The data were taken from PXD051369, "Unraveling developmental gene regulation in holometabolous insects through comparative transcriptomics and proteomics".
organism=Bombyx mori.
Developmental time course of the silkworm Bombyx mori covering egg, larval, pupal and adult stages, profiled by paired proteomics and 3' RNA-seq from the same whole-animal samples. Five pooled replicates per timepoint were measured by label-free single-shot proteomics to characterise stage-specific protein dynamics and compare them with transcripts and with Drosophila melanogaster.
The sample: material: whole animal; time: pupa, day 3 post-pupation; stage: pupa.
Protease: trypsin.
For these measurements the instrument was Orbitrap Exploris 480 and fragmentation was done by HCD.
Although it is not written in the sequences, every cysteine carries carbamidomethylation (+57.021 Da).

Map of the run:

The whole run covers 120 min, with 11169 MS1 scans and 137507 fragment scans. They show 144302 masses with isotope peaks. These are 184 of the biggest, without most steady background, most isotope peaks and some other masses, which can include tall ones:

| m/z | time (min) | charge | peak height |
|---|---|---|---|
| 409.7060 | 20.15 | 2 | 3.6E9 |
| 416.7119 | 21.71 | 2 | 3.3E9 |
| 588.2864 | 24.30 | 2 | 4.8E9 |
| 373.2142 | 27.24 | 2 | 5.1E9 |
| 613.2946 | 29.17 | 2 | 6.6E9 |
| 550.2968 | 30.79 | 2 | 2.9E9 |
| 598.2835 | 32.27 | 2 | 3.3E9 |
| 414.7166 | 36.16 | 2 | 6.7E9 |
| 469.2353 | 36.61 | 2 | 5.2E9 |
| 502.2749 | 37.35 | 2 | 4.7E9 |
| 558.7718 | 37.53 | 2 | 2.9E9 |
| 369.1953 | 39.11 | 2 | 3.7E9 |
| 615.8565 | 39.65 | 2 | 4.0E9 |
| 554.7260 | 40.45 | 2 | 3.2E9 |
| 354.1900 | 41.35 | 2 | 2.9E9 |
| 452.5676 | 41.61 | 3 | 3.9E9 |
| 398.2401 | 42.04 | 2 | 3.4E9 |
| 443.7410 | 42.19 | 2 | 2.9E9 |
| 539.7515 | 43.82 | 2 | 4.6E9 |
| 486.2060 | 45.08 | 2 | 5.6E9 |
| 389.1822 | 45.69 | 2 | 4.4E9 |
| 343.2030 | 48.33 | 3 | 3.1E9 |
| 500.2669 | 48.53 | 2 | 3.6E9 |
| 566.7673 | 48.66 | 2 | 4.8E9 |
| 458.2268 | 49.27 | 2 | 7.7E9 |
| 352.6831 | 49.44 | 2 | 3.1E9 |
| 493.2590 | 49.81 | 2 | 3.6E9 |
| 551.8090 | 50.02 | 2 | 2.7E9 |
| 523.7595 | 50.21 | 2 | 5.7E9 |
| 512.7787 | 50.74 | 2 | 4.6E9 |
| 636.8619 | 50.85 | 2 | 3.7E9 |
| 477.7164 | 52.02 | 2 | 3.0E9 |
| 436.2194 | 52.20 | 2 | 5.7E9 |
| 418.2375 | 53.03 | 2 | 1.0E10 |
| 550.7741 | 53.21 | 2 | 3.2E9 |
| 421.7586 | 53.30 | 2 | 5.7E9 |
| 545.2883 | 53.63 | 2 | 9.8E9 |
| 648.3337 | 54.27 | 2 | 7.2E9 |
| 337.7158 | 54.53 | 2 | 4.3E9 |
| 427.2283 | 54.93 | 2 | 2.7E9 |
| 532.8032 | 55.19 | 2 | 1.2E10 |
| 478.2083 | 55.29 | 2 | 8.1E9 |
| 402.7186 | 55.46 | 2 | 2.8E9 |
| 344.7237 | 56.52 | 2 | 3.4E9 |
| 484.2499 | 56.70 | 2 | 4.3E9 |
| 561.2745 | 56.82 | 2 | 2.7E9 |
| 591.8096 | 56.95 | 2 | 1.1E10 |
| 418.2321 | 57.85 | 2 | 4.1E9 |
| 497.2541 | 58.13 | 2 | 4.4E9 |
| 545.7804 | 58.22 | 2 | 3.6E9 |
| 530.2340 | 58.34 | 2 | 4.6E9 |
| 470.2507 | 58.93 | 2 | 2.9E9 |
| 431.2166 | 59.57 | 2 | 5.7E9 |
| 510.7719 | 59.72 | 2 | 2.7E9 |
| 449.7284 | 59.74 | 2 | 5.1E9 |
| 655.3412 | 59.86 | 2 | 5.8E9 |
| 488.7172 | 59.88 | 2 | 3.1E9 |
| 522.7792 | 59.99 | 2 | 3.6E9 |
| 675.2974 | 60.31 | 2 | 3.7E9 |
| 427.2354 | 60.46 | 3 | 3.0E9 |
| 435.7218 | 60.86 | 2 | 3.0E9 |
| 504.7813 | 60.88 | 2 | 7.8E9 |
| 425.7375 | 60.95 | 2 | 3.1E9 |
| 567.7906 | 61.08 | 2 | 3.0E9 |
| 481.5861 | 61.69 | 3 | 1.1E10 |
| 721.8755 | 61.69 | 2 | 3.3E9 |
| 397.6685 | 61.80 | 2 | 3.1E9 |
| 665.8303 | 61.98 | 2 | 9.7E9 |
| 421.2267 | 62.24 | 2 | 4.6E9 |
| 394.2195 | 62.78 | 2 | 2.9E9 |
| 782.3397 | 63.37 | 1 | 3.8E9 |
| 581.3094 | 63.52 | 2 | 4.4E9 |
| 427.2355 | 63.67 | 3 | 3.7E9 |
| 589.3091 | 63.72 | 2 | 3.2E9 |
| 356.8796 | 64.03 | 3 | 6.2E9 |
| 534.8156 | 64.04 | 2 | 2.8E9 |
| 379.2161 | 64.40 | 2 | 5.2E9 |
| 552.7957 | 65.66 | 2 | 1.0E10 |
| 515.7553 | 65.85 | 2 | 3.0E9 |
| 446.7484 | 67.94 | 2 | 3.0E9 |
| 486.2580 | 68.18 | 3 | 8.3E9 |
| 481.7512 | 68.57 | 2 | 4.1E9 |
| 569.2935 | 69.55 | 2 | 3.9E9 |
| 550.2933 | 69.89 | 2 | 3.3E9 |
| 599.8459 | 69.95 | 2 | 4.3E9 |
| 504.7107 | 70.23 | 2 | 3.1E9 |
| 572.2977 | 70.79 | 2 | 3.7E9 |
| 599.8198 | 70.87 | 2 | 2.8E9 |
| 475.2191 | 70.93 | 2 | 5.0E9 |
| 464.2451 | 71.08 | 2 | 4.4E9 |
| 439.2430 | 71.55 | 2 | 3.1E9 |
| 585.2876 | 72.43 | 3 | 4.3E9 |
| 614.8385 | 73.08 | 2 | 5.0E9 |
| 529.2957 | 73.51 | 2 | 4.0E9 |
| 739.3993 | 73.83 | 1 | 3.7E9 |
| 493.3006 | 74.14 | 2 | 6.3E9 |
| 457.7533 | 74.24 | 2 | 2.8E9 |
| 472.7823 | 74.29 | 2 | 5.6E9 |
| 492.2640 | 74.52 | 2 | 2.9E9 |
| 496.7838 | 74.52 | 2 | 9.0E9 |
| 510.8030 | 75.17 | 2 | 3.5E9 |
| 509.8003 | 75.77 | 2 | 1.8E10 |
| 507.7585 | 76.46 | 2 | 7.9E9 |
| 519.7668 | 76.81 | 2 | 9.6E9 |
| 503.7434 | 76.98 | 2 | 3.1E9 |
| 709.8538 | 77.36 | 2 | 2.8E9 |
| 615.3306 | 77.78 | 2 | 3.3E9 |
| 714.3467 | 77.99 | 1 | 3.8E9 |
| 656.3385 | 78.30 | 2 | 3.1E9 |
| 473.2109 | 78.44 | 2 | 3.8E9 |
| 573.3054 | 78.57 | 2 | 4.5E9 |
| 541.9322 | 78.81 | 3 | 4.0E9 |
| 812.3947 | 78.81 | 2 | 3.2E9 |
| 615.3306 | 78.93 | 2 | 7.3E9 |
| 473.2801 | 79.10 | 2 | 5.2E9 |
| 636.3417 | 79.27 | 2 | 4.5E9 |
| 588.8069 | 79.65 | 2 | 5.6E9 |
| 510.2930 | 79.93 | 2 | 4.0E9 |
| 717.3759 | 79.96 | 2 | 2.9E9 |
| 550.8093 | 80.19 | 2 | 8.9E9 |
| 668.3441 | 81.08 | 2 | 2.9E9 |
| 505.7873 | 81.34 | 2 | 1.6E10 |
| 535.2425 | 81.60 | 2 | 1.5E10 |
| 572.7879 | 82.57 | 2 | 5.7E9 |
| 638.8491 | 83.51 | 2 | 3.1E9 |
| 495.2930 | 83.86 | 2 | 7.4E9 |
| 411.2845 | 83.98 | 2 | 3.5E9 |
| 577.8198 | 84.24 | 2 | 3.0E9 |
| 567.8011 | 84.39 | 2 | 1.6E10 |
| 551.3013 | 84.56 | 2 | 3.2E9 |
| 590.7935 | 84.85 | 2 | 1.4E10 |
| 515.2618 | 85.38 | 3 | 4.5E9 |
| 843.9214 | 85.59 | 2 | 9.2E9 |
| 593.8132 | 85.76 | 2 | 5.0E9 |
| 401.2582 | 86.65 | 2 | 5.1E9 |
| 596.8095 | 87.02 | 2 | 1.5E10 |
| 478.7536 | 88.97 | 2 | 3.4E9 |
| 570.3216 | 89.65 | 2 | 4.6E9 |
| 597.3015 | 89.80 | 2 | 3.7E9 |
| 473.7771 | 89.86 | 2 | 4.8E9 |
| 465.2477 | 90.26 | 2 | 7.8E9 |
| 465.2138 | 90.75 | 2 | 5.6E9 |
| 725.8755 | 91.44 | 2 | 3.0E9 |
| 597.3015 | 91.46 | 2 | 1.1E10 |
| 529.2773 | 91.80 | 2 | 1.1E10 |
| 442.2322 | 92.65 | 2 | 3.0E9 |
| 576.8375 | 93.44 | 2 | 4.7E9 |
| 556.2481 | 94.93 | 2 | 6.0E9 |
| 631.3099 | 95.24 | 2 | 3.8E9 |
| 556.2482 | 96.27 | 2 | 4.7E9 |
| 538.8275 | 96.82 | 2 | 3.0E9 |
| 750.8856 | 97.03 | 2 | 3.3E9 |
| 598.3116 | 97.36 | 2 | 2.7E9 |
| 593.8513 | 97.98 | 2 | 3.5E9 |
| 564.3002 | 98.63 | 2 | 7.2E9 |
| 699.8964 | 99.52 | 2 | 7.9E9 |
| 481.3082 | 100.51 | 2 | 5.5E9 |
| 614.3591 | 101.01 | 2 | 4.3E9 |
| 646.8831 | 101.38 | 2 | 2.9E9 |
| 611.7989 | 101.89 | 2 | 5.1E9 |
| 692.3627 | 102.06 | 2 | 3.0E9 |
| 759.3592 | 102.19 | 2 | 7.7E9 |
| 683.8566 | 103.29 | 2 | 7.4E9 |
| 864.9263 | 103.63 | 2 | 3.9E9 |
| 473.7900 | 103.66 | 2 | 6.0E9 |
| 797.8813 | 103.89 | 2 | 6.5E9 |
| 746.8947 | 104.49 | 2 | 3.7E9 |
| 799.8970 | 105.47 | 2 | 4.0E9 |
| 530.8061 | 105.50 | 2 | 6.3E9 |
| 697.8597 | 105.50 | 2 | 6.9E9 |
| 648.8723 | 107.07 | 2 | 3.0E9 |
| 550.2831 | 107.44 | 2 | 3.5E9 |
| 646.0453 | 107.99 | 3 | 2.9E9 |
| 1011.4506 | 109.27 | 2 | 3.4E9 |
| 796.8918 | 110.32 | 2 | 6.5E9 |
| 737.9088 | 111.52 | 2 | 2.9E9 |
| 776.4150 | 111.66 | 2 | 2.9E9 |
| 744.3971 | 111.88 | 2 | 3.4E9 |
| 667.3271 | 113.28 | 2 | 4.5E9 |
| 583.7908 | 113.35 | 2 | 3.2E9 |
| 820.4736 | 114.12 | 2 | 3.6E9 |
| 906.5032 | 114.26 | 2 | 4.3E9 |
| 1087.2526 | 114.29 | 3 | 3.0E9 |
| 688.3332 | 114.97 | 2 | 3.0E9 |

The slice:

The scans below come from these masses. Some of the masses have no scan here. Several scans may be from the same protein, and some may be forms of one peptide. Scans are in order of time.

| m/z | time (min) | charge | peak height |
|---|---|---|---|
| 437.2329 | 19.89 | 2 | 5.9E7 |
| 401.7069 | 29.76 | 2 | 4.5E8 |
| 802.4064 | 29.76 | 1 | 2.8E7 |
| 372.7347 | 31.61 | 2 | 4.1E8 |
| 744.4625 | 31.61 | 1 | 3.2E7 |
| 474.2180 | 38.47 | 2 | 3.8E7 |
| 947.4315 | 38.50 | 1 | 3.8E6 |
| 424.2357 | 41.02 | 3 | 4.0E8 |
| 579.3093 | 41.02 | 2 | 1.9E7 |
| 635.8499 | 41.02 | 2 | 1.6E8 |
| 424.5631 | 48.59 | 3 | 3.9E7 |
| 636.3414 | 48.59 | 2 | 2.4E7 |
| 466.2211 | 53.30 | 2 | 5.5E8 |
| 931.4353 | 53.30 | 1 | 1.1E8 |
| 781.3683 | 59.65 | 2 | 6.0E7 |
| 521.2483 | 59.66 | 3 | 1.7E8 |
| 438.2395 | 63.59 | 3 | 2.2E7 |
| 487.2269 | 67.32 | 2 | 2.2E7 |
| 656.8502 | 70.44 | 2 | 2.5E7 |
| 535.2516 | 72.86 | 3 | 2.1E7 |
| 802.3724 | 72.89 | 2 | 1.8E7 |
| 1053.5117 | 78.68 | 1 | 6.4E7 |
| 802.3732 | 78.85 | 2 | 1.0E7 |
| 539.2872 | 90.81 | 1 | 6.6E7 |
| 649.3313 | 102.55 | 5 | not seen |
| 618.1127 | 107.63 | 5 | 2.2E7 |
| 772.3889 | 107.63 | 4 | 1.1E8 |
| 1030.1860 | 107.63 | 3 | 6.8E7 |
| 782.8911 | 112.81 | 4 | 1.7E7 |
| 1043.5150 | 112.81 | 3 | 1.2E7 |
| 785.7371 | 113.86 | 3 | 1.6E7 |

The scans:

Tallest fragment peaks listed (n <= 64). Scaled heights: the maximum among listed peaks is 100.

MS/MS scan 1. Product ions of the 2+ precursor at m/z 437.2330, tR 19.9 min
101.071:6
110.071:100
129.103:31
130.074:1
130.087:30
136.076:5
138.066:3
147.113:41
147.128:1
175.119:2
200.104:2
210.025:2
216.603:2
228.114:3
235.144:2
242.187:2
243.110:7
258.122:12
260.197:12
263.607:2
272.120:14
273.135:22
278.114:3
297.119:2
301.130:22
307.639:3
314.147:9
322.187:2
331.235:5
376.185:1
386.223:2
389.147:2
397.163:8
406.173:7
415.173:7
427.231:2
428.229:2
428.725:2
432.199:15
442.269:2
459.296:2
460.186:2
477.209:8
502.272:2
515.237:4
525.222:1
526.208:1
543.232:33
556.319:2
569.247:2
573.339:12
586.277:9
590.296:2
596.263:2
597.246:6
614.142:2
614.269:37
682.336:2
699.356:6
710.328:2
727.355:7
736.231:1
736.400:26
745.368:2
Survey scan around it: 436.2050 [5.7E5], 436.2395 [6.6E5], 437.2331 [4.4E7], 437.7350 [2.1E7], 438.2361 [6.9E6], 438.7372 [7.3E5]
Candidates:
* HYNQALK (prob. 0.99)
From: 30K protein 13 (692790, Q2PQU4)
Labelled peaks: 147.113 is y1, 260.197 is y2, 331.235 is y3, 459.296 is y4, 573.339 is y5, 736.400 is y6, 301.130 is b2, 415.173 is b3, 543.232 is b4, 272.120 is b4^2+, 614.269 is b5, 307.639 is b5^2+, 727.355 is b6, 129.103 is y1-H2O, 130.087 is y1-NH3, 242.187 is y2-H2O, 442.269 is y4-NH3, 397.163 is b3-H2O, 525.222 is b4-H2O, 526.208 is b4-NH3, 263.607 is b4-NH3^2+, 596.263 is b5-H2O, 597.246 is b5-NH3, 710.328 is b6-NH3, 273.135 is a2, 515.237 is a4, 586.277 is a5, 699.356 is a6, 428.229 is p-H2O^2+, 200.104 is internal-QA, 243.110 is internal-NQ, 278.114 is internal-YN, 314.147 is internal-NQA, 406.173 is internal-YNQ, 427.231 is internal-NQAL, 477.209 is internal-YNQA, 101.071 is immonium Q, 110.071 is immonium H, 136.076 is immonium Y

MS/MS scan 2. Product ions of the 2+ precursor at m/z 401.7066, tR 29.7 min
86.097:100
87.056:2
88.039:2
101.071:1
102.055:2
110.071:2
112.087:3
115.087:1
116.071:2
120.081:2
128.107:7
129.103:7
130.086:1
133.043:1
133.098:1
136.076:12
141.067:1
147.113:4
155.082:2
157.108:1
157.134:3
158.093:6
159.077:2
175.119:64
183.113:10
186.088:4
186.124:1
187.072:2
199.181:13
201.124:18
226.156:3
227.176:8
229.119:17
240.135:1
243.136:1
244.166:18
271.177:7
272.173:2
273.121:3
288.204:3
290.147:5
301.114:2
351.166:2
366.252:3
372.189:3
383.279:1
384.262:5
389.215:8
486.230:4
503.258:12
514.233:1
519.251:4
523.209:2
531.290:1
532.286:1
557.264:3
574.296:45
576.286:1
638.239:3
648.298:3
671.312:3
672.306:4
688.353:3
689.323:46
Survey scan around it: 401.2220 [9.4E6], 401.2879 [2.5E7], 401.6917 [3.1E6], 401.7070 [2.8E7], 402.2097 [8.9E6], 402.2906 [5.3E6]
Candidates:
* LDANVDR (prob. 0.98)
From: 30K protein 13 (692790, Q2PQU4)
Labelled peaks: 175.119 is y1, 290.147 is y2, 389.215 is y3, 503.258 is y4, 574.296 is y5, 689.323 is y6, 229.119 is b2, 157.108 is y1-H2O, 158.093 is y1-NH3, 273.121 is y2-NH3, 372.189 is y3-NH3, 486.230 is y4-NH3, 557.264 is y5-NH3, 671.312 is y6-H2O, 201.124 is a2, 159.077 is internal-DA-CO, 186.088 is internal-AN, 187.072 is internal-DA, 301.114 is internal-DAN, 86.097 is immonium L/I, 87.056 is immonium N, 88.039 is immonium D, 112.087 is immonium R-NH3

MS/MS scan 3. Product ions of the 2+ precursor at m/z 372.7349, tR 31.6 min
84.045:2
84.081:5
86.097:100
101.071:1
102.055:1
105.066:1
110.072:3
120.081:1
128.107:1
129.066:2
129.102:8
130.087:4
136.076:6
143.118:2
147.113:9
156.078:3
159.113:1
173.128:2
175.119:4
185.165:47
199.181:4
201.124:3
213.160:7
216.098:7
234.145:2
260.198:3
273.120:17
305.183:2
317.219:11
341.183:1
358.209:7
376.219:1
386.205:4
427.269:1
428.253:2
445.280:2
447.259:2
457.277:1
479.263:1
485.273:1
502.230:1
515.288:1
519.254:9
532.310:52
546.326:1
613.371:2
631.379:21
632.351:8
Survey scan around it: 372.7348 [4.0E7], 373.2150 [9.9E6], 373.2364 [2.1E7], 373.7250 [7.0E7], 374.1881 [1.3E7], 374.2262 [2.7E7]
Candidates:
* LVSQGIK (prob. 0.99)
From: 30K protein 13 (692790, Q2PQU4)
Labelled peaks: 147.113 is y1, 260.198 is y2, 317.219 is y3, 445.280 is y4, 532.310 is y5, 631.379 is y6, 213.160 is b2, 428.253 is b4, 485.273 is b5, 129.102 is y1-H2O, 130.087 is y1-NH3, 427.269 is y4-H2O, 515.288 is y5-NH3, 613.371 is y6-H2O, 185.165 is a2, 457.277 is a5, 216.098 is internal-SQ, 273.120 is internal-SQG, 386.205 is internal-SQGI, 84.045 is immonium Q-NH3, 84.081 is immonium K-NH3, 86.097 is immonium L/I, 101.071 is immonium Q

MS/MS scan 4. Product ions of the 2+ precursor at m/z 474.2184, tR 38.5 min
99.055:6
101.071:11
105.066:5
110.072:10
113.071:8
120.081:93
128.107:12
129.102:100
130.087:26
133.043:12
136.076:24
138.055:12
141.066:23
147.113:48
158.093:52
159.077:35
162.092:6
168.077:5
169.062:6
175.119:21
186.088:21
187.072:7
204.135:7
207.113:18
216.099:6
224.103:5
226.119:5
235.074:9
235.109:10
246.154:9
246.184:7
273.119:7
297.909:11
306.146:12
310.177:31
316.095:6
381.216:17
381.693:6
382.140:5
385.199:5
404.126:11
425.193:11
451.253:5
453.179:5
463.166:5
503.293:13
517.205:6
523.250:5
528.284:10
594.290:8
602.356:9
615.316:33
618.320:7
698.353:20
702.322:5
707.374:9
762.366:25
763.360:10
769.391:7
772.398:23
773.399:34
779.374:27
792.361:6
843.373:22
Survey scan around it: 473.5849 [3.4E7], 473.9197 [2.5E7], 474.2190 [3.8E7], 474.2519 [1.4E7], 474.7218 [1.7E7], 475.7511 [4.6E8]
Candidates:
* NAM(ox)SFAYK (prob. 0.99)
From: 30K protein 13 (692790, Q2PQU4)
Labelled peaks: 147.113 is y1, 310.177 is y2, 381.216 is y3, 528.284 is y4, 615.316 is y5, 186.088 is b2, 129.102 is y1-H2O, 130.087 is y1-NH3, 698.353 is y6-CH4SO, 769.391 is y7-CH4SO, 168.077 is b2-H2O, 169.062 is b2-NH3, 316.095 is b3-NH3, 158.093 is a2, 306.146 is internal-SFA, 453.179 is internal-AM(ox)SF, 120.081 is immonium F, 136.076 is immonium Y

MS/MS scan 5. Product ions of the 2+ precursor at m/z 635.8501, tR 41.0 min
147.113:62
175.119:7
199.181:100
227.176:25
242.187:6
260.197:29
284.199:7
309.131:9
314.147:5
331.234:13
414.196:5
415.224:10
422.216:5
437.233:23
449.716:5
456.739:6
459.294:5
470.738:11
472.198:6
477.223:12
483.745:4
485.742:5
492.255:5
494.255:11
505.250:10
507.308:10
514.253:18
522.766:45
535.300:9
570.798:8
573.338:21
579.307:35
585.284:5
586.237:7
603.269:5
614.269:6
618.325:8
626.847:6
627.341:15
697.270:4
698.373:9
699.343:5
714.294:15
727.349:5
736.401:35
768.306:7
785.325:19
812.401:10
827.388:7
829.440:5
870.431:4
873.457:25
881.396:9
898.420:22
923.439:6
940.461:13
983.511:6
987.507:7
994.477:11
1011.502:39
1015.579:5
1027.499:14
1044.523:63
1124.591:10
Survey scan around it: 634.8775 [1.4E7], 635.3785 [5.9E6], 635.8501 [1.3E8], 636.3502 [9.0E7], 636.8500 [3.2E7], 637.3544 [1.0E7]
Relative to scan 1, this peptide measures about 397.23 Da heavier. The peaks in common include scan 1's y1, y2, y3, y4, y5 and y6. Moved by the same mass, divided by the ion's charge: that scan's b3 to 812.401 (b7 here), b4 to 940.461 (b8 here), b4^2+ to 470.738 (b8^2+ here), b5 to 1011.502 (b9 here), b6 to 1124.591 (b10 here).
Candidates:
* LIGNHYNQALK (prob. 0.99)
From: 30K protein 13 (692790, Q2PQU4)
Labelled peaks: 147.113 is y1, 260.197 is y2, 331.234 is y3, 459.294 is y4, 573.338 is y5, 736.401 is y6, 873.457 is y7, 437.233 is y7^2+, 987.507 is y8, 494.255 is y8^2+, 1044.523 is y9, 522.766 is y9^2+, 579.307 is y10^2+, 227.176 is b2, 284.199 is b3, 535.300 is b5, 812.401 is b7, 940.461 is b8, 470.738 is b8^2+, 1011.502 is b9, 1124.591 is b10, 242.187 is y2-H2O, 485.742 is y8-NH3^2+, 1027.499 is y9-NH3, 514.253 is y9-NH3^2+, 570.798 is y10-NH3^2+, 923.439 is b8-NH3, 994.477 is b9-NH3, 199.181 is a2, 507.308 is a5, 983.511 is a9, 626.847 is p-H2O^2+, 627.341 is p-NH3^2+, 309.131 is internal-GNH, 314.147 is internal-NQA, 422.216 is internal-IGNH, 472.198 is internal-GNHY

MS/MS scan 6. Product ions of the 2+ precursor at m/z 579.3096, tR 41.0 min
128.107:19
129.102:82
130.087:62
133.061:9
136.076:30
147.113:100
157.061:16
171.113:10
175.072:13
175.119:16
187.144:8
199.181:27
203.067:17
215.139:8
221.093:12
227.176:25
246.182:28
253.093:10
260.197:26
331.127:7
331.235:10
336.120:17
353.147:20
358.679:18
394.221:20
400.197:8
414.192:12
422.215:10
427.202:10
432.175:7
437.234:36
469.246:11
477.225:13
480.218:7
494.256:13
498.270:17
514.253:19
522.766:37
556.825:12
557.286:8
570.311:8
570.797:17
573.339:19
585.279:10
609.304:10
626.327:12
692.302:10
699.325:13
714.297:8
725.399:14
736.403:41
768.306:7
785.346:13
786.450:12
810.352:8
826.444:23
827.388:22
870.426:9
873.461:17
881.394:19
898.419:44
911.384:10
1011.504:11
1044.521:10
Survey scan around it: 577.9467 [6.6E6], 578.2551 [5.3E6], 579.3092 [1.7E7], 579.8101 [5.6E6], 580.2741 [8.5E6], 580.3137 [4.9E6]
Compared with scan 5, this peptide measures about 113.08 Da lighter. The two peak together, so the shorter may have broken off the longer in the ion source. Shared peaks include that scan's y3, y5, y6, y7, y7^2+, y8^2+, y9 and y9^2+. Moved by the same mass, divided by the ion's charge: scan 5's b3 to 171.113 (b2 here), b5 to 422.215 (b4 here), b7 to 699.325 (b6 here), b8 to 827.388 (b7 here), b8^2+ to 414.192 (b7^2+ here).
Candidates:
* IGNHYNQALK (prob. 0.99)
From: 30K protein 13 (692790, Q2PQU4)
Labelled peaks: 147.113 is y1, 260.197 is y2, 331.235 is y3, 573.339 is y5, 736.403 is y6, 873.461 is y7, 437.234 is y7^2+, 494.256 is y8^2+, 1044.521 is y9, 522.766 is y9^2+, 171.113 is b2, 422.215 is b4, 585.279 is b5, 699.325 is b6, 827.388 is b7, 414.192 is b7^2+, 898.419 is b8, 1011.504 is b9, 129.102 is y1-H2O, 130.087 is y1-NH3, 514.253 is y9-NH3^2+, 810.352 is b7-NH3, 881.394 is b8-NH3, 394.221 is a4, 557.286 is a5, 870.426 is a8, 570.797 is p-NH3^2+, 136.076 is immonium Y

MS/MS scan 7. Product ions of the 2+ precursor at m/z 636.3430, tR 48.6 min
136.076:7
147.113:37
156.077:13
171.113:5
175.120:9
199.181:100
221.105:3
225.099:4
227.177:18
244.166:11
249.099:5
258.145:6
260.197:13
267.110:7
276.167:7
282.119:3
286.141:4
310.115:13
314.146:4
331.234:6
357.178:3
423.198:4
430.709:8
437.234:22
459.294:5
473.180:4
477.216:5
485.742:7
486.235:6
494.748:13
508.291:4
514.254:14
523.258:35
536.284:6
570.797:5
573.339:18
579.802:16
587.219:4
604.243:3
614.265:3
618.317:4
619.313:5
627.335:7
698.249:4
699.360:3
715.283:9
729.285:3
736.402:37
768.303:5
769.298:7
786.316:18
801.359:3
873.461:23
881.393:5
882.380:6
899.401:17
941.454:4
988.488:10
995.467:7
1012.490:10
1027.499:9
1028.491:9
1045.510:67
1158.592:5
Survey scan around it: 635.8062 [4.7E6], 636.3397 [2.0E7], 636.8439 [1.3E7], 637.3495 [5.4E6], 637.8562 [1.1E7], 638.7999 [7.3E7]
Compared with scan 5, this peptide measures about 0.99 Da heavier. Shared peaks include that scan's y1, y2, y3, y4, y5, y6, y7 and y7^2+. Shifted by that mass, divided by the ion's charge: scan 5's b5 to 536.284, b8 to 941.454, b9 to 1012.490, y8 to 988.488, y8^2+ to 494.748.
Candidates:
* LIGN(deam)HYNQALK (prob. 0.99)
From: 30K protein 13 (692790, Q2PQU4)
Labelled peaks: 147.113 is y1, 260.197 is y2, 331.234 is y3, 459.294 is y4, 573.339 is y5, 736.402 is y6, 873.461 is y7, 437.234 is y7^2+, 988.488 is y8, 494.748 is y8^2+, 1045.510 is y9, 523.258 is y9^2+, 1158.592 is y10, 579.802 is y10^2+, 227.177 is b2, 536.284 is b5, 941.454 is b8, 1012.490 is b9, 486.235 is y8-NH3^2+, 1028.491 is y9-NH3, 995.467 is b9-NH3, 199.181 is a2, 508.291 is a5, 627.335 is p-H2O^2+, 171.113 is internal-IG, 286.141 is internal-IGN(deam), 310.115 is internal-GN(deam)H, 314.146 is internal-NQA, 423.198 is internal-IGN(deam)H, 473.180 is internal-GN(deam)HY, 136.076 is immonium Y

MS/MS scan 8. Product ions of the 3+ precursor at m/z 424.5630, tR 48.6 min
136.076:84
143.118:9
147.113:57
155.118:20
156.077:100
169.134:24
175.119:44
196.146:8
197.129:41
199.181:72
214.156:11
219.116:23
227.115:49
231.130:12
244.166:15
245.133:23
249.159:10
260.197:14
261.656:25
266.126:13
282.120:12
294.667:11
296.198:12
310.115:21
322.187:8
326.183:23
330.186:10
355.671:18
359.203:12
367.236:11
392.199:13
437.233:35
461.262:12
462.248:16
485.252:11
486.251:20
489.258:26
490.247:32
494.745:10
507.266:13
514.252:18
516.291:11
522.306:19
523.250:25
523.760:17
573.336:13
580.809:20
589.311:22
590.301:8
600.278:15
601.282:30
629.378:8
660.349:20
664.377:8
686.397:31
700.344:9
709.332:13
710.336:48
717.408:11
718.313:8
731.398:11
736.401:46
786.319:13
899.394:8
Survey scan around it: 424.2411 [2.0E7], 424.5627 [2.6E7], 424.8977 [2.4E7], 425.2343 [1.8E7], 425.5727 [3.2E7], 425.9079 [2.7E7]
The same neutral mass as scan 7, in a different charge state and at about the same time. Shared peaks include that scan's y1, y2, y5, y6, y7^2+ and y8^2+.
Candidates:
* LIGN(deam)HYNQALK (prob. 0.99)
From: 30K protein 13 (692790, Q2PQU4)
Labelled peaks: 147.113 is y1, 260.197 is y2, 573.336 is y5, 736.401 is y6, 437.233 is y7^2+, 494.745 is y8^2+, 199.181 is a2, 310.115 is internal-GN(deam)H, 136.076 is immonium Y

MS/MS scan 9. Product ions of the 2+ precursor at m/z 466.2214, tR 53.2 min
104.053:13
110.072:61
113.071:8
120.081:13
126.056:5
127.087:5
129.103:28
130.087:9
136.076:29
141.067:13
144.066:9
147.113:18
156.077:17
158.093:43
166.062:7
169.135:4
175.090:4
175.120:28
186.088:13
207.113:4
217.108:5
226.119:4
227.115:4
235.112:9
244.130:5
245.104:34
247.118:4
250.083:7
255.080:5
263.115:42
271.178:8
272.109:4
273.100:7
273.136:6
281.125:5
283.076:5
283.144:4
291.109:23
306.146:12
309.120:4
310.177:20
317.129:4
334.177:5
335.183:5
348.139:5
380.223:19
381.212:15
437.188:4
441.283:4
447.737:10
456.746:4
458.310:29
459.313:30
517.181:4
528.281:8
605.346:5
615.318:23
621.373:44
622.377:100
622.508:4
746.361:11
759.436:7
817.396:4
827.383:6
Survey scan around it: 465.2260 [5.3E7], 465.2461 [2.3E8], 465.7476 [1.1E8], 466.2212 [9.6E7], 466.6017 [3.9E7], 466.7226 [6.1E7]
Against scan 4, the neutral mass is about 15.99 Da lighter. Recurring here: that scan's b2, y1, y2, y3, y4 and y5.
Candidates:
* NAMSFAYK (prob. 0.99)
From: 30K protein 13 (692790, Q2PQU4)
Labelled peaks: 147.113 is y1, 310.177 is y2, 381.212 is y3, 528.281 is y4, 615.318 is y5, 746.361 is y6, 817.396 is y7, 186.088 is b2, 317.129 is b3, 129.103 is y1-H2O, 130.087 is y1-NH3, 158.093 is a2, 306.146 is internal-SFA, 437.188 is internal-AMSF, 104.053 is immonium M, 120.081 is immonium F, 136.076 is immonium Y

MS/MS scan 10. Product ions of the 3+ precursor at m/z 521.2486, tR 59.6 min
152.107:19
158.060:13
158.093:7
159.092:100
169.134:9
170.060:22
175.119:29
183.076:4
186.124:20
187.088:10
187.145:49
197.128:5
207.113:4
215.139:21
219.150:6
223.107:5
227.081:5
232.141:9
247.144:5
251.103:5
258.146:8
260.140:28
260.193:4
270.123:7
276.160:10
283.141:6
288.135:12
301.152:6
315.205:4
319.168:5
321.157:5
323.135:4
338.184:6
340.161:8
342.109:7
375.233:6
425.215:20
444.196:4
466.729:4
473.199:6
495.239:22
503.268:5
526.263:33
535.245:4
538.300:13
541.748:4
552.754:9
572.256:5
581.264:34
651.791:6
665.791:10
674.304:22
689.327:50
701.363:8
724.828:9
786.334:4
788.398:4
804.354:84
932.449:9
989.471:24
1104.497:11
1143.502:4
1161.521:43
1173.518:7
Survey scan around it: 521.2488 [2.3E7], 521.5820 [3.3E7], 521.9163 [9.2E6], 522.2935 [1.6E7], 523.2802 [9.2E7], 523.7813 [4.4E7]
Candidates:
* LTWGDGKDYTSYR (prob. 0.99)
From: 30K protein 13 (692790, Q2PQU4)
Labelled peaks: 175.119 is y1, 338.184 is y2, 425.215 is y3, 526.263 is y4, 689.327 is y5, 804.354 is y6, 932.449 is y7, 466.729 is y7^2+, 989.471 is y8, 495.239 is y8^2+, 1104.497 is y9, 552.754 is y9^2+, 1161.521 is y10, 581.264 is y10^2+, 674.304 is y11^2+, 724.828 is y12^2+, 215.139 is b2, 158.093 is y1-NH3, 321.157 is y2-NH3, 1143.502 is y10-H2O, 572.256 is y10-H2O^2+, 665.791 is y11-NH3^2+, 197.128 is b2-H2O, 187.145 is a2, 186.124 is internal-GK, 223.107 is internal-SY-CO, 251.103 is internal-SY, 260.140 is internal-TW-CO, 270.123 is internal-TW-H2O, 288.135 is internal-TW, 301.152 is internal-DGK, 159.092 is immonium W

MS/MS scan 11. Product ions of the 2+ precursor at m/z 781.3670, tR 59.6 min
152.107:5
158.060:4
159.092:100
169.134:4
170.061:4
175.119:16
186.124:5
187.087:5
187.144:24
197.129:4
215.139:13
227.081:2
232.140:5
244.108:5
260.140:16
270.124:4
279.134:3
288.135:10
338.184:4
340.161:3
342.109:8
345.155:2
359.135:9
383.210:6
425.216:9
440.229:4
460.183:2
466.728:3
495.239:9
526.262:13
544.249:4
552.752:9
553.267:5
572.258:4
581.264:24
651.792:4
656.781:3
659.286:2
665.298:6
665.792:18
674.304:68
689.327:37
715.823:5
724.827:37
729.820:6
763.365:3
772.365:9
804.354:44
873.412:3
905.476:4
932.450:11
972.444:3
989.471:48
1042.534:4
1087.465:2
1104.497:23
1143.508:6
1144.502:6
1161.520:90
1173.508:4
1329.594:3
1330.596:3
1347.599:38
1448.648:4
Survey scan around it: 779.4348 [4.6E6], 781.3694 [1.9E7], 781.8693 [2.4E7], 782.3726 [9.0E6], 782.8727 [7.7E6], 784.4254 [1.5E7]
The same neutral mass as scan 10, in a different charge state and at about the same time. The peaks in common include that scan's y8, y8^2+, y9, y9^2+, y10, y10^2+, y11^2+ and y12^2+.
Candidates:
* LTWGDGKDYTSYR (prob. 0.99)
From: 30K protein 13 (692790, Q2PQU4)
Labelled peaks: 175.119 is y1, 338.184 is y2, 425.216 is y3, 526.262 is y4, 689.327 is y5, 804.354 is y6, 932.450 is y7, 466.728 is y7^2+, 989.471 is y8, 495.239 is y8^2+, 1104.497 is y9, 552.752 is y9^2+, 1161.520 is y10, 581.264 is y10^2+, 1347.599 is y11, 674.304 is y11^2+, 1448.648 is y12, 724.827 is y12^2+, 215.139 is b2, 873.412 is b8, 972.444 is y8-NH3, 1087.465 is y9-NH3, 1143.508 is y10-H2O, 1144.502 is y10-NH3, 572.258 is y10-H2O^2+, 1329.594 is y11-H2O, 665.298 is y11-H2O^2+, 665.792 is y11-NH3^2+, 715.823 is y12-H2O^2+, 197.129 is b2-H2O, 383.210 is b3-H2O, 440.229 is b4-H2O, 187.144 is a2, 772.365 is p-H2O^2+, 186.124 is internal-GK, 244.108 is internal-WG, 260.140 is internal-TW-CO, 270.124 is internal-TW-H2O, 288.135 is internal-TW, 345.155 is internal-TWG, 359.135 is internal-WGD, 460.183 is internal-TWGD, 159.092 is immonium W, 1330.596 is y11-H2O isotope

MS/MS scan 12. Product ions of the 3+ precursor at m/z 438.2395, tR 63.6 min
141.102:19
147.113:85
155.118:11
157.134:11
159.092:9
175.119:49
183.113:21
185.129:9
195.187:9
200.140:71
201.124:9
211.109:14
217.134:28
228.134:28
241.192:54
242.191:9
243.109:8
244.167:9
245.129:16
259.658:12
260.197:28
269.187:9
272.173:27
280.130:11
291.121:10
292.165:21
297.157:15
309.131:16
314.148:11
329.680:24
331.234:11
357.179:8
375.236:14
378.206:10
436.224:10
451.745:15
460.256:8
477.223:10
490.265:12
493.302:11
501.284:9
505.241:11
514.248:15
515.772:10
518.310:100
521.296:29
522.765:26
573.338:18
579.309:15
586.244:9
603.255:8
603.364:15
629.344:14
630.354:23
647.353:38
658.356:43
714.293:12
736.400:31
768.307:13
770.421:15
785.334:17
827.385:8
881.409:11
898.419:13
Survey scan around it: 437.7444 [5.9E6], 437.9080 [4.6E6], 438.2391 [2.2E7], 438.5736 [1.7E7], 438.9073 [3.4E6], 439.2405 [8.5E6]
Relative to scan 5, this peptide measures about 42.01 Da heavier. Recurring here: that scan's y1, y2, y3, y5, y6, y9^2+ and y10^2+. Shifted by that mass: that scan's b2 to 269.187.
Candidates:
* (ac)-LIGNHYNQALK (prob. 0.85)
From: 30K protein 13 (692790, Q2PQU4)
Labelled peaks: 147.113 is y1, 260.197 is y2, 331.234 is y3, 573.338 is y5, 736.400 is y6, 522.765 is y9^2+, 579.309 is y10^2+, 269.187 is b2, 514.248 is y9-NH3^2+, 241.192 is a2, 309.131 is internal-GNH, 314.148 is internal-NQA

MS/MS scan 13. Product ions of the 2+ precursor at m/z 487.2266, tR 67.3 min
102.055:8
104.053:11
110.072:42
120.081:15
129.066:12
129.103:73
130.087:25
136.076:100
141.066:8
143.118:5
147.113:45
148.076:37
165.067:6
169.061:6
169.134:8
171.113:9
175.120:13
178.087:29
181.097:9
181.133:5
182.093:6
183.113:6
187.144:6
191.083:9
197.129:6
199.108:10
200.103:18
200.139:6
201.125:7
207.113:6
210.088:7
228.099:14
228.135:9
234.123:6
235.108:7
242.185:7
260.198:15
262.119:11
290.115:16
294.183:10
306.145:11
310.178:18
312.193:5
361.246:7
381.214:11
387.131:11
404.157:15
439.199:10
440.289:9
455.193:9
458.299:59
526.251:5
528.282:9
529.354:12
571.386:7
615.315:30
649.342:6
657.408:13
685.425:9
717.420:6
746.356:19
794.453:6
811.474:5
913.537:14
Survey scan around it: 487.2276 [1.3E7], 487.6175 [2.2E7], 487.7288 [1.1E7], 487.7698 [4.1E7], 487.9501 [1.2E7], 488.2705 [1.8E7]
Compared with scan 9, this peptide measures about 42.01 Da heavier. Recurring here: scan 9's y1, y2, y3, y4, y5 and y6. Moved by the same mass: scan 9's b2 to 228.099.
Candidates:
* (ac)-NAMSFAYK (prob. 0.80)
From: 30K protein 13 (692790, Q2PQU4), if the peptide is right
Labelled peaks: 147.113 is y1, 310.178 is y2, 381.214 is y3, 528.282 is y4, 615.315 is y5, 746.356 is y6, 228.099 is b2, 129.103 is y1-H2O, 130.087 is y1-NH3, 210.088 is b2-H2O, 129.066 is a1, 200.103 is a2, 306.145 is internal-SFA, 104.053 is immonium M, 120.081 is immonium F, 136.076 is immonium Y

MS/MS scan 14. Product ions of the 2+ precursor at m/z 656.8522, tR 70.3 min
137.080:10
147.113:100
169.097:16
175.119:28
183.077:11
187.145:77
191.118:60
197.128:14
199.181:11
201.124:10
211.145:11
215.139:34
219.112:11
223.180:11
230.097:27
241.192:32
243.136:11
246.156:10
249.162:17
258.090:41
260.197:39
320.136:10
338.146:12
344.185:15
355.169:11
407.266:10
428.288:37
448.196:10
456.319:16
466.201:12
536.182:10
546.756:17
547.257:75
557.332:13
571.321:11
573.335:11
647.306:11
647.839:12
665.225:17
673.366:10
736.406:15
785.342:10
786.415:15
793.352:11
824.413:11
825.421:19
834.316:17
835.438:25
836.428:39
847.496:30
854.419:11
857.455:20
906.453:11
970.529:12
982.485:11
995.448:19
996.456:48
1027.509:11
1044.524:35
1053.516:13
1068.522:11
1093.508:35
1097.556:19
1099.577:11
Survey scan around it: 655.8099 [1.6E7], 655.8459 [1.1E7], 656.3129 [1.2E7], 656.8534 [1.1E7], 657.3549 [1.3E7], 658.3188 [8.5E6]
The same neutral mass as scan 12, in a different charge state, but 7 min later. Shared peaks include scan 12's y1, y2, y5 and y6.
Candidates:
* (ac)-LIGNHYNQALK (prob. 0.85)
From: 30K protein 13 (692790, Q2PQU4)
Labelled peaks: 147.113 is y1, 260.197 is y2, 573.335 is y5, 736.406 is y6, 1044.524 is y9, 854.419 is b7, 982.485 is b8, 1053.516 is b9, 1027.509 is y9-NH3, 241.192 is a2

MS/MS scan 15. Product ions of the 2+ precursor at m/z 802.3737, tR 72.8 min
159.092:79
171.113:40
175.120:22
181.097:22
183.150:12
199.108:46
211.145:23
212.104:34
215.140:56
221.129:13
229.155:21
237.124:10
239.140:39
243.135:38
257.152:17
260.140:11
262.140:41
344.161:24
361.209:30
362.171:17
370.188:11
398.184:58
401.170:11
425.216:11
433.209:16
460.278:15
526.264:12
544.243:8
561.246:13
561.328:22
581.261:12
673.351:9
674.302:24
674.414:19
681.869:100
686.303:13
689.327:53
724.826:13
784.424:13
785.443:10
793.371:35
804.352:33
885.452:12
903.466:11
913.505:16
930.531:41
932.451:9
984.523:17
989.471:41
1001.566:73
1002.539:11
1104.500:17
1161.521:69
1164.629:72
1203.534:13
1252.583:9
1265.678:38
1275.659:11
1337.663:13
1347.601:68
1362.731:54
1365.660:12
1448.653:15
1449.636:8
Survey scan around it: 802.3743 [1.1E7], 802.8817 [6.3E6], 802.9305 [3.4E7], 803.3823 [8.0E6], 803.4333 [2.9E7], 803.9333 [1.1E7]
Relative to scan 10, this peptide measures about 42.01 Da heavier. Recurring here: scan 10's y6, y7, y8, y9, y10, y10^2+, y11^2+ and y12^2+. Moved by the same mass: scan 10's b2 to 257.152.
Candidates:
* (ac)-LTWGDGKDYTSYR (prob. 0.90)
From: 30K protein 13 (692790, Q2PQU4)
Labelled peaks: 175.120 is y1, 425.216 is y3, 526.264 is y4, 689.327 is y5, 804.352 is y6, 932.451 is y7, 989.471 is y8, 1104.500 is y9, 1161.521 is y10, 581.261 is y10^2+, 1347.601 is y11, 674.302 is y11^2+, 1448.653 is y12, 724.826 is y12^2+, 257.152 is b2, 544.243 is y9-NH3^2+, 239.140 is b2-H2O, 229.155 is a2, 793.371 is p-H2O^2+, 159.092 is immonium W

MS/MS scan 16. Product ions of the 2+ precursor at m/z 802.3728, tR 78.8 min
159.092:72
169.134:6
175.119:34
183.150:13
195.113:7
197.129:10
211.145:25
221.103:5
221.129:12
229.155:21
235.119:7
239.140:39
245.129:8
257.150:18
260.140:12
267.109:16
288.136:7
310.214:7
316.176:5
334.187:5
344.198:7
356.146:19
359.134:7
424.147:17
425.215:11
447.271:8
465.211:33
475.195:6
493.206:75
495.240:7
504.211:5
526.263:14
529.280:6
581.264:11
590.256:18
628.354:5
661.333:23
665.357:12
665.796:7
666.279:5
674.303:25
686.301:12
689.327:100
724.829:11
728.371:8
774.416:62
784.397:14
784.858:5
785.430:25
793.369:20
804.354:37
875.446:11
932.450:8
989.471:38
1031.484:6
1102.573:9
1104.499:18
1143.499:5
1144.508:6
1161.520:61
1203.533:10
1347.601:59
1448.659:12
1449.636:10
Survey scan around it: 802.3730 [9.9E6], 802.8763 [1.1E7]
Candidates: unidentified

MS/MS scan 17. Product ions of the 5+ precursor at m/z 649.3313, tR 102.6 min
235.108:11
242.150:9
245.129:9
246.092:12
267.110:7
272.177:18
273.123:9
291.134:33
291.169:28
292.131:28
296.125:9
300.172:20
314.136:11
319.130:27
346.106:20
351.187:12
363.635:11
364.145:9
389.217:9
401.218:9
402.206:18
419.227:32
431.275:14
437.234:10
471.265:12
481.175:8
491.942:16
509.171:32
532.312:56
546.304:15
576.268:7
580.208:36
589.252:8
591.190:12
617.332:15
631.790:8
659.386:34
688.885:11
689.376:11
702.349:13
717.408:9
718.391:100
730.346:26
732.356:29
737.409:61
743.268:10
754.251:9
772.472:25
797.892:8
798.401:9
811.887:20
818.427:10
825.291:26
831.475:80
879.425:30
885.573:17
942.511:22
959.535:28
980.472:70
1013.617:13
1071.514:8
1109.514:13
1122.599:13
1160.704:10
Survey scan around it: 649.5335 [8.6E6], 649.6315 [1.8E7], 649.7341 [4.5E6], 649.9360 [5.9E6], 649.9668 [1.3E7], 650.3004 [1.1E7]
Candidates:
* LWHEGHKDIVEDYFPSEFQLILDQKR (prob. 0.90)
From: 30K protein 13 (692790, Q2PQU4)
Labelled peaks: 431.275 is y3, 546.304 is y4, 659.386 is y5, 772.472 is y6, 1013.617 is y8, 688.885 is y11^2+, 737.409 is y12^2+, 491.942 is y12^3+, 300.172 is b2, 437.234 is b3, 811.887 is b13^2+, 419.227 is b3-H2O, 272.177 is a2, 296.125 is internal-PSE-H2O, 314.136 is internal-PSE, 702.349 is internal-PSEFQL

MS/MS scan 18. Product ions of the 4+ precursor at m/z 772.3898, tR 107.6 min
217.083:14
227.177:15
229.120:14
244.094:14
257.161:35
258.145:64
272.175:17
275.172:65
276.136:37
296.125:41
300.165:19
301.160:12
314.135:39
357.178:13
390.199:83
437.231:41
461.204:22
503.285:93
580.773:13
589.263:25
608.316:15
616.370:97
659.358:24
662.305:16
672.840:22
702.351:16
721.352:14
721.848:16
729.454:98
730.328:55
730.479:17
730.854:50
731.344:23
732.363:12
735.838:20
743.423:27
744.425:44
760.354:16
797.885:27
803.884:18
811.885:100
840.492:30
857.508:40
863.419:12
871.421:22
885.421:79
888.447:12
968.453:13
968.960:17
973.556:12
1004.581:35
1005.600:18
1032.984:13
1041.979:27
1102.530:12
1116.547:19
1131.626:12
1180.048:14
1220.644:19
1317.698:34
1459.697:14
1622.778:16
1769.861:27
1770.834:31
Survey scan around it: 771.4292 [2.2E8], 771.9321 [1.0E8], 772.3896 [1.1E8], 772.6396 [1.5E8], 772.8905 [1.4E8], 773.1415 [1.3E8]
Compared with scan 17, this peptide measures about 156.09 Da lighter. The peaks in common include that scan's b2, b3 and b13^2+. Shifted by that mass, divided by the ion's charge: scan 17's y5 to 503.285 (y4 here), y6 to 616.370 (y5 here), y8 to 857.508 (y7 here), y12^2+ to 659.358 (y11^2+ here).
Candidates:
* LWHEGHKDIVEDYFPSEFQLILDQK (prob. 0.99)
From: 30K protein 13 (692790, Q2PQU4)
Labelled peaks: 275.172 is y2, 390.199 is y3, 503.285 is y4, 616.370 is y5, 729.454 is y6, 857.508 is y7, 1004.581 is y8, 1220.644 is y10, 1317.698 is y11, 659.358 is y11^2+, 300.165 is b2, 437.231 is b3, 760.354 is b6, 888.447 is b7, 1116.547 is b9, 608.316 is b10^2+, 672.840 is b11^2+, 1459.697 is b12, 1622.778 is b13, 811.885 is b13^2+, 1769.861 is b14, 885.421 is b14^2+, 1041.979 is b17^2+, 257.161 is y2-H2O, 258.145 is y2-NH3, 840.492 is y7-NH3, 863.419 is y14-NH3^2+, 871.421 is b7-NH3, 721.352 is b12-H2O^2+, 721.848 is b12-NH3^2+, 968.453 is b16-H2O^2+, 968.960 is b16-NH3^2+, 1032.984 is b17-H2O^2+, 272.175 is a2, 732.363 is a6, 217.083 is internal-SE, 227.177 is internal-LI, 229.120 is internal-DI, 244.094 is internal-DQ, 276.136 is internal-FQ, 296.125 is internal-PSE-H2O, 314.135 is internal-PSE, 357.178 is internal-LDQ, 461.204 is internal-FPSE, 589.263 is internal-PSEFQ, 702.351 is internal-PSEFQL

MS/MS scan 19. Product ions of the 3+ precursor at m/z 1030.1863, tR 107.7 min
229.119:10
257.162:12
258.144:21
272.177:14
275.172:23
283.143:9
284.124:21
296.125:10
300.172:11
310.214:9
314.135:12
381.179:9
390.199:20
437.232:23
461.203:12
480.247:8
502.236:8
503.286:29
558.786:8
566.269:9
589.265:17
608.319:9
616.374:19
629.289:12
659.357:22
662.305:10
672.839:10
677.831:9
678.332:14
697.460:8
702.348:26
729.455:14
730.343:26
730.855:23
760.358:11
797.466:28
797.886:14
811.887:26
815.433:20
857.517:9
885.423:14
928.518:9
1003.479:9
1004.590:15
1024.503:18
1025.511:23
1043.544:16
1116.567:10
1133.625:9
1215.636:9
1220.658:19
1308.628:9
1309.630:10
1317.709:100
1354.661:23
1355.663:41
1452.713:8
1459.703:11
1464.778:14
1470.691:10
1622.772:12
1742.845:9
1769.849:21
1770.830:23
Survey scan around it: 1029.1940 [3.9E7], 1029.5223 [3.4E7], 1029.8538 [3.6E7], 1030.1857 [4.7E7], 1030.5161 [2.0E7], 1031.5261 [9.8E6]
Candidates:
* LWHEGHKDIVEDYFPSEFQLILDQK isolated at M+2 (prob. 0.99)
From: 30K protein 13 (692790, Q2PQU4)
Labelled peaks: 275.172 is y2, 390.199 is y3, 503.286 is y4, 616.374 is y5, 729.455 is y6, 857.517 is y7, 1004.590 is y8, 1133.625 is y9, 1220.658 is y10, 1317.709 is y11, 659.357 is y11^2+, 1464.778 is y12, 1742.845 is y14, 300.172 is b2, 437.232 is b3, 566.269 is b4, 760.358 is b6, 1003.479 is b8, 502.236 is b8^2+, 1116.567 is b9, 558.786 is b9^2+, 1215.636 is b10, 608.319 is b10^2+, 672.839 is b11^2+, 1459.703 is b12, 730.343 is b12^2+, 1622.772 is b13, 811.887 is b13^2+, 1769.849 is b14, 885.423 is b14^2+, 257.162 is y2-H2O, 258.144 is y2-NH3, 272.177 is a2, 229.119 is internal-DI, 296.125 is internal-PSE-H2O, 314.135 is internal-PSE, 461.203 is internal-FPSE, 589.265 is internal-PSEFQ, 702.348 is internal-PSEFQL

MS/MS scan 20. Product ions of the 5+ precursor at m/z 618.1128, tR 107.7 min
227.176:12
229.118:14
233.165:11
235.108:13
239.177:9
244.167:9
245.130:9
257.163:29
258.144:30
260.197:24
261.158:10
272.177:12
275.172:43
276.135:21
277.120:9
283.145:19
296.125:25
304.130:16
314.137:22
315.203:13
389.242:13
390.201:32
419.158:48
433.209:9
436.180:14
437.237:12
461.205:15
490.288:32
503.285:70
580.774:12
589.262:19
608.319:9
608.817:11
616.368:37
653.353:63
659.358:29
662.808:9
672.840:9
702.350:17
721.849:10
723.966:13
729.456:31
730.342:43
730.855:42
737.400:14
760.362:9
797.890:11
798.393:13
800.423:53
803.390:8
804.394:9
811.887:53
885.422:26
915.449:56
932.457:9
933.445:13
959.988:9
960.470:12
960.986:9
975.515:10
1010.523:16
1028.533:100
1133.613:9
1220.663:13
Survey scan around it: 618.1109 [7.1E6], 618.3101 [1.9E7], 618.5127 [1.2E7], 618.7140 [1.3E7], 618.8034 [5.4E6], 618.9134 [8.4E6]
Same neutral mass as scan 18, in a different charge state and at about the same time. Recurring here: scan 18's b14^2+, y2, y3, y4, y5, y6, y10 and y11^2+.
Candidates:
* LWHEGHKDIVEDYFPSEFQLILDQK (prob. 0.99)
From: 30K protein 13 (692790, Q2PQU4)
Labelled peaks: 275.172 is y2, 390.201 is y3, 503.285 is y4, 616.368 is y5, 729.456 is y6, 1133.613 is y9, 1220.663 is y10, 659.358 is y11^2+, 437.237 is b3, 760.362 is b6, 608.319 is b10^2+, 672.840 is b11^2+, 811.887 is b13^2+, 885.422 is b14^2+, 257.163 is y2-H2O, 258.144 is y2-NH3, 721.849 is b12-NH3^2+, 272.177 is a2, 296.125 is internal-PSE-H2O, 314.137 is internal-PSE, 461.205 is internal-FPSE, 589.262 is internal-PSEFQ, 702.350 is internal-PSEFQL, 608.817 is b10^2+ isotope

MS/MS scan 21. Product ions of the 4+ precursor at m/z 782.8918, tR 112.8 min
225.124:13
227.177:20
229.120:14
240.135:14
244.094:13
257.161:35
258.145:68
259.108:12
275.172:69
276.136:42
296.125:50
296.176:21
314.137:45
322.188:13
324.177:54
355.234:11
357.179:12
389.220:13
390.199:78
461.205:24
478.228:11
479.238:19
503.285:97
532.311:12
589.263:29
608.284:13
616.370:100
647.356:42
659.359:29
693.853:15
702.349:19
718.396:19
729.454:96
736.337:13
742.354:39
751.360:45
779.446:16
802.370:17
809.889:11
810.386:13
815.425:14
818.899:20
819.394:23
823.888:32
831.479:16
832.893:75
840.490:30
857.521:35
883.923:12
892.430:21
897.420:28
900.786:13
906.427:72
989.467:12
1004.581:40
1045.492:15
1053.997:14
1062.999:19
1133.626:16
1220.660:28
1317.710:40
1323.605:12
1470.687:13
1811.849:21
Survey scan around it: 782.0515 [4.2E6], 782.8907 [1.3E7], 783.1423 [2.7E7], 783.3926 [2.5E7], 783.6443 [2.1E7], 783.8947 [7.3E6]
Against scan 18, this peptide measures about 42.01 Da heavier. The peaks in common include that scan's y4, y5, y6, y7, y8, y10, y11 and y11^2+. Shifted by that mass, divided by the ion's charge: that scan's b3 to 479.238, b6 to 802.370, b11^2+ to 693.853, b13^2+ to 832.893, b14 to 1811.849.
Candidates:
* (ac)-LWHEGHKDIVEDYFPSEFQLILDQK (prob. 0.75)
From: 30K protein 13 (692790, Q2PQU4), if the peptide is right
Labelled peaks: 275.172 is y2, 390.199 is y3, 503.285 is y4, 616.370 is y5, 729.454 is y6, 857.521 is y7, 1004.581 is y8, 1133.626 is y9, 1220.660 is y10, 1317.710 is y11, 659.359 is y11^2+, 479.238 is b3, 608.284 is b4, 802.370 is b6, 1045.492 is b8, 693.853 is b11^2+, 751.360 is b12^2+, 832.893 is b13^2+, 1811.849 is b14, 906.427 is b14^2+, 1062.999 is b17^2+, 257.161 is y2-H2O, 258.145 is y2-NH3, 840.490 is y7-NH3, 742.354 is b12-H2O^2+, 823.888 is b13-H2O^2+, 897.420 is b14-H2O^2+, 989.467 is b16-H2O^2+, 227.177 is internal-LI, 229.120 is internal-DI, 244.094 is internal-DQ, 276.136 is internal-FQ, 296.125 is internal-PSE-H2O, 314.137 is internal-PSE, 355.234 is internal-QLI, 357.179 is internal-LDQ, 389.220 is internal-FQL, 461.205 is internal-FPSE, 589.263 is internal-PSEFQ, 702.349 is internal-PSEFQL

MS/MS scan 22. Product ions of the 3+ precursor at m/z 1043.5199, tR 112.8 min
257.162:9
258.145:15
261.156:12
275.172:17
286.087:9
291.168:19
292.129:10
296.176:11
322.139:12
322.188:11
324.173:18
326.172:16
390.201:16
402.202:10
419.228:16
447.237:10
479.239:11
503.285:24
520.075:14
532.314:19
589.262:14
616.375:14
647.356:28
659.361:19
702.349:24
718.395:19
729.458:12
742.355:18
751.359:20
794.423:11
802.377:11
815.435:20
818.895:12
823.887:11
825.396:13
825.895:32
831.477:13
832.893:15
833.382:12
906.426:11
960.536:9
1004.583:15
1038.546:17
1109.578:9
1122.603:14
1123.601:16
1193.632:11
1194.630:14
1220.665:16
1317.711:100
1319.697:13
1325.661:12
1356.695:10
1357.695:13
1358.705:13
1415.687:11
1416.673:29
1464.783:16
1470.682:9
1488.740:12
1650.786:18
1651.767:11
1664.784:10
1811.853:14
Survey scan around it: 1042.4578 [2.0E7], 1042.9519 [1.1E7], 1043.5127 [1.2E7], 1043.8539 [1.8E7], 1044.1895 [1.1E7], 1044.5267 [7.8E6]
Relative to scan 18, the neutral mass is about 42.01 Da heavier. Shared peaks include that scan's y3, y4, y5, y6, y8, y10, y11 and y11^2+. Moved by the same mass, divided by the ion's charge: that scan's b3 to 479.239, b6 to 802.377, b13 to 1664.784, b13^2+ to 832.893, b14 to 1811.853.
Candidates:
* (ac)-LWHEGHKDIVEDYFPSEFQLILDQK (prob. 0.75)
From: 30K protein 13 (692790, Q2PQU4), if the peptide is right
Labelled peaks: 275.172 is y2, 390.201 is y3, 503.285 is y4, 616.375 is y5, 729.458 is y6, 1004.583 is y8, 1220.665 is y10, 1317.711 is y11, 659.361 is y11^2+, 1464.783 is y12, 1325.661 is y22^2+, 479.239 is b3, 802.377 is b6, 751.359 is b12^2+, 1664.784 is b13, 832.893 is b13^2+, 1811.853 is b14, 906.426 is b14^2+, 257.162 is y2-H2O, 258.145 is y2-NH3, 324.173 is b2-H2O, 742.355 is b12-H2O^2+, 823.887 is b13-H2O^2+, 589.262 is internal-PSEFQ, 702.349 is internal-PSEFQL

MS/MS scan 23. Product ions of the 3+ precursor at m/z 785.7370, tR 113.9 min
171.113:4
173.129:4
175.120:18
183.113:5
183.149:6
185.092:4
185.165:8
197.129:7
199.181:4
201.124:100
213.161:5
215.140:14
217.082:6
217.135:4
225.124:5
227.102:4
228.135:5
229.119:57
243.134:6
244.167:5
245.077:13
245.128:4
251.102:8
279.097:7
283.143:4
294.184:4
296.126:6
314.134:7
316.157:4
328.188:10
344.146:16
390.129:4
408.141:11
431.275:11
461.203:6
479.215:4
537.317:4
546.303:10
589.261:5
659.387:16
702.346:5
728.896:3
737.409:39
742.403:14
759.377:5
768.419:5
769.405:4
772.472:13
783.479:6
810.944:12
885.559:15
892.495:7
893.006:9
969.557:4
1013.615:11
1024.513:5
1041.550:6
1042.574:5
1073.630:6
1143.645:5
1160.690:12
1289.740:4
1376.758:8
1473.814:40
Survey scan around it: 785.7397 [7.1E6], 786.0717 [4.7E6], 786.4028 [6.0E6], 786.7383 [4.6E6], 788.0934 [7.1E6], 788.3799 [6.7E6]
Relative to scan 17, this peptide measures about 887.43 Da lighter. The peaks in common include scan 17's y3, y4, y5, y6, y8 and y12^2+.
Candidates:
* DIVEDYFPSEFQLILDQKR (prob. 0.99)
From: 30K protein 13 (692790, Q2PQU4)
Labelled peaks: 175.120 is y1, 431.275 is y3, 546.303 is y4, 659.387 is y5, 772.472 is y6, 885.559 is y7, 1013.615 is y8, 1160.690 is y9, 1376.758 is y11, 1473.814 is y12, 737.409 is y12^2+, 810.944 is y13^2+, 229.119 is b2, 328.188 is b3, 728.896 is y12-NH3^2+, 201.124 is a2, 185.092 is internal-PS, 185.165 is internal-IV-CO, 213.161 is internal-IV, 217.082 is internal-SE, 217.135 is internal-FP-CO, 245.077 is internal-ED, 245.128 is internal-FP, 251.102 is internal-DY-CO, 279.097 is internal-DY, 296.126 is internal-PSE-H2O, 314.134 is internal-PSE, 344.146 is internal-VED, 390.129 is internal-EDY-H2O, 408.141 is internal-EDY, 461.203 is internal-FPSE, 589.261 is internal-PSEFQ, 702.346 is internal-PSEFQL

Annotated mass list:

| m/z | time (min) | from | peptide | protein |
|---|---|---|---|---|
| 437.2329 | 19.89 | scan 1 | HYNQALK | 30K protein 13 (Q2PQU4) |
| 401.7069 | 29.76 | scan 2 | LDANVDR | 30K protein 13 (Q2PQU4) |
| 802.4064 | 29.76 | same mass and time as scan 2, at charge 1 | LDANVDR | 30K protein 13 (Q2PQU4) |
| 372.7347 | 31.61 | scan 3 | LVSQGIK | 30K protein 13 (Q2PQU4) |
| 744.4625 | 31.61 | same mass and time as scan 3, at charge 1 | LVSQGIK | 30K protein 13 (Q2PQU4) |
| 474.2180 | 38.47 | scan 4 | NAM(ox)SFAYK | 30K protein 13 (Q2PQU4) |
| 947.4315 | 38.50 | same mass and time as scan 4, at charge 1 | NAM(ox)SFAYK | 30K protein 13 (Q2PQU4) |
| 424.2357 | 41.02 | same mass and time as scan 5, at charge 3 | LIGNHYNQALK | 30K protein 13 (Q2PQU4) |
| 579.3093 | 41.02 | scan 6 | IGNHYNQALK | 30K protein 13 (Q2PQU4) |
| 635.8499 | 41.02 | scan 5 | LIGNHYNQALK | 30K protein 13 (Q2PQU4) |
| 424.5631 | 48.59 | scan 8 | LIGN(deam)HYNQALK | 30K protein 13 (Q2PQU4) |
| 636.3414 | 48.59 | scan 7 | LIGN(deam)HYNQALK | 30K protein 13 (Q2PQU4) |
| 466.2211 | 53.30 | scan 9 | NAMSFAYK | 30K protein 13 (Q2PQU4) |
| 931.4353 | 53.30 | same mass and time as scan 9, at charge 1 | NAMSFAYK | 30K protein 13 (Q2PQU4) |
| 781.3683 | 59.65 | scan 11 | LTWGDGKDYTSYR | 30K protein 13 (Q2PQU4) |
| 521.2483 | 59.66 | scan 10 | LTWGDGKDYTSYR | 30K protein 13 (Q2PQU4) |
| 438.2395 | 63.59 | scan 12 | (ac)-LIGNHYNQALK | 30K protein 13 (Q2PQU4) |
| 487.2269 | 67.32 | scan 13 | (ac)-NAMSFAYK (uncertain) | 30K protein 13 (Q2PQU4), if the peptide is right |
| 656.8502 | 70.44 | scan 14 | (ac)-LIGNHYNQALK | 30K protein 13 (Q2PQU4) |
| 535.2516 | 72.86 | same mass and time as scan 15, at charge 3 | (ac)-LTWGDGKDYTSYR | 30K protein 13 (Q2PQU4) |
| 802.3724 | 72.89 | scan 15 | (ac)-LTWGDGKDYTSYR | 30K protein 13 (Q2PQU4) |
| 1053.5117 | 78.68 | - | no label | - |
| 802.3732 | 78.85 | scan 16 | no label | - |
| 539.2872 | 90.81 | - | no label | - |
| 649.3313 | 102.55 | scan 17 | LWHEGHKDIVEDYFPSEFQLILDQKR | 30K protein 13 (Q2PQU4) |
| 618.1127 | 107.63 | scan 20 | LWHEGHKDIVEDYFPSEFQLILDQK | 30K protein 13 (Q2PQU4) |
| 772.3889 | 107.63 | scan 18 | LWHEGHKDIVEDYFPSEFQLILDQK | 30K protein 13 (Q2PQU4) |
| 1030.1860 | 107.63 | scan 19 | LWHEGHKDIVEDYFPSEFQLILDQK isolated at M+2 | 30K protein 13 (Q2PQU4) |
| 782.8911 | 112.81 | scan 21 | (ac)-LWHEGHKDIVEDYFPSEFQLILDQK (uncertain) | 30K protein 13 (Q2PQU4), if the peptide is right |
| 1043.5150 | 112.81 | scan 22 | (ac)-LWHEGHKDIVEDYFPSEFQLILDQK (uncertain) | 30K protein 13 (Q2PQU4), if the peptide is right |
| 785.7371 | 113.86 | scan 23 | DIVEDYFPSEFQLILDQKR | 30K protein 13 (Q2PQU4) |

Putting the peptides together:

- Scans 1, 2, 3, 4, 5, 6, 7, 8, 9, 10, 11, 12, 14, 15, 17, 18, 19, 20 and 23: 10 peptides of 30K protein 13 (692790, Q2PQU4). These scans cover residues 245-285, 288-305 and 310-322 of its 436 residues. Scans 13, 21 and 22 may belong here too.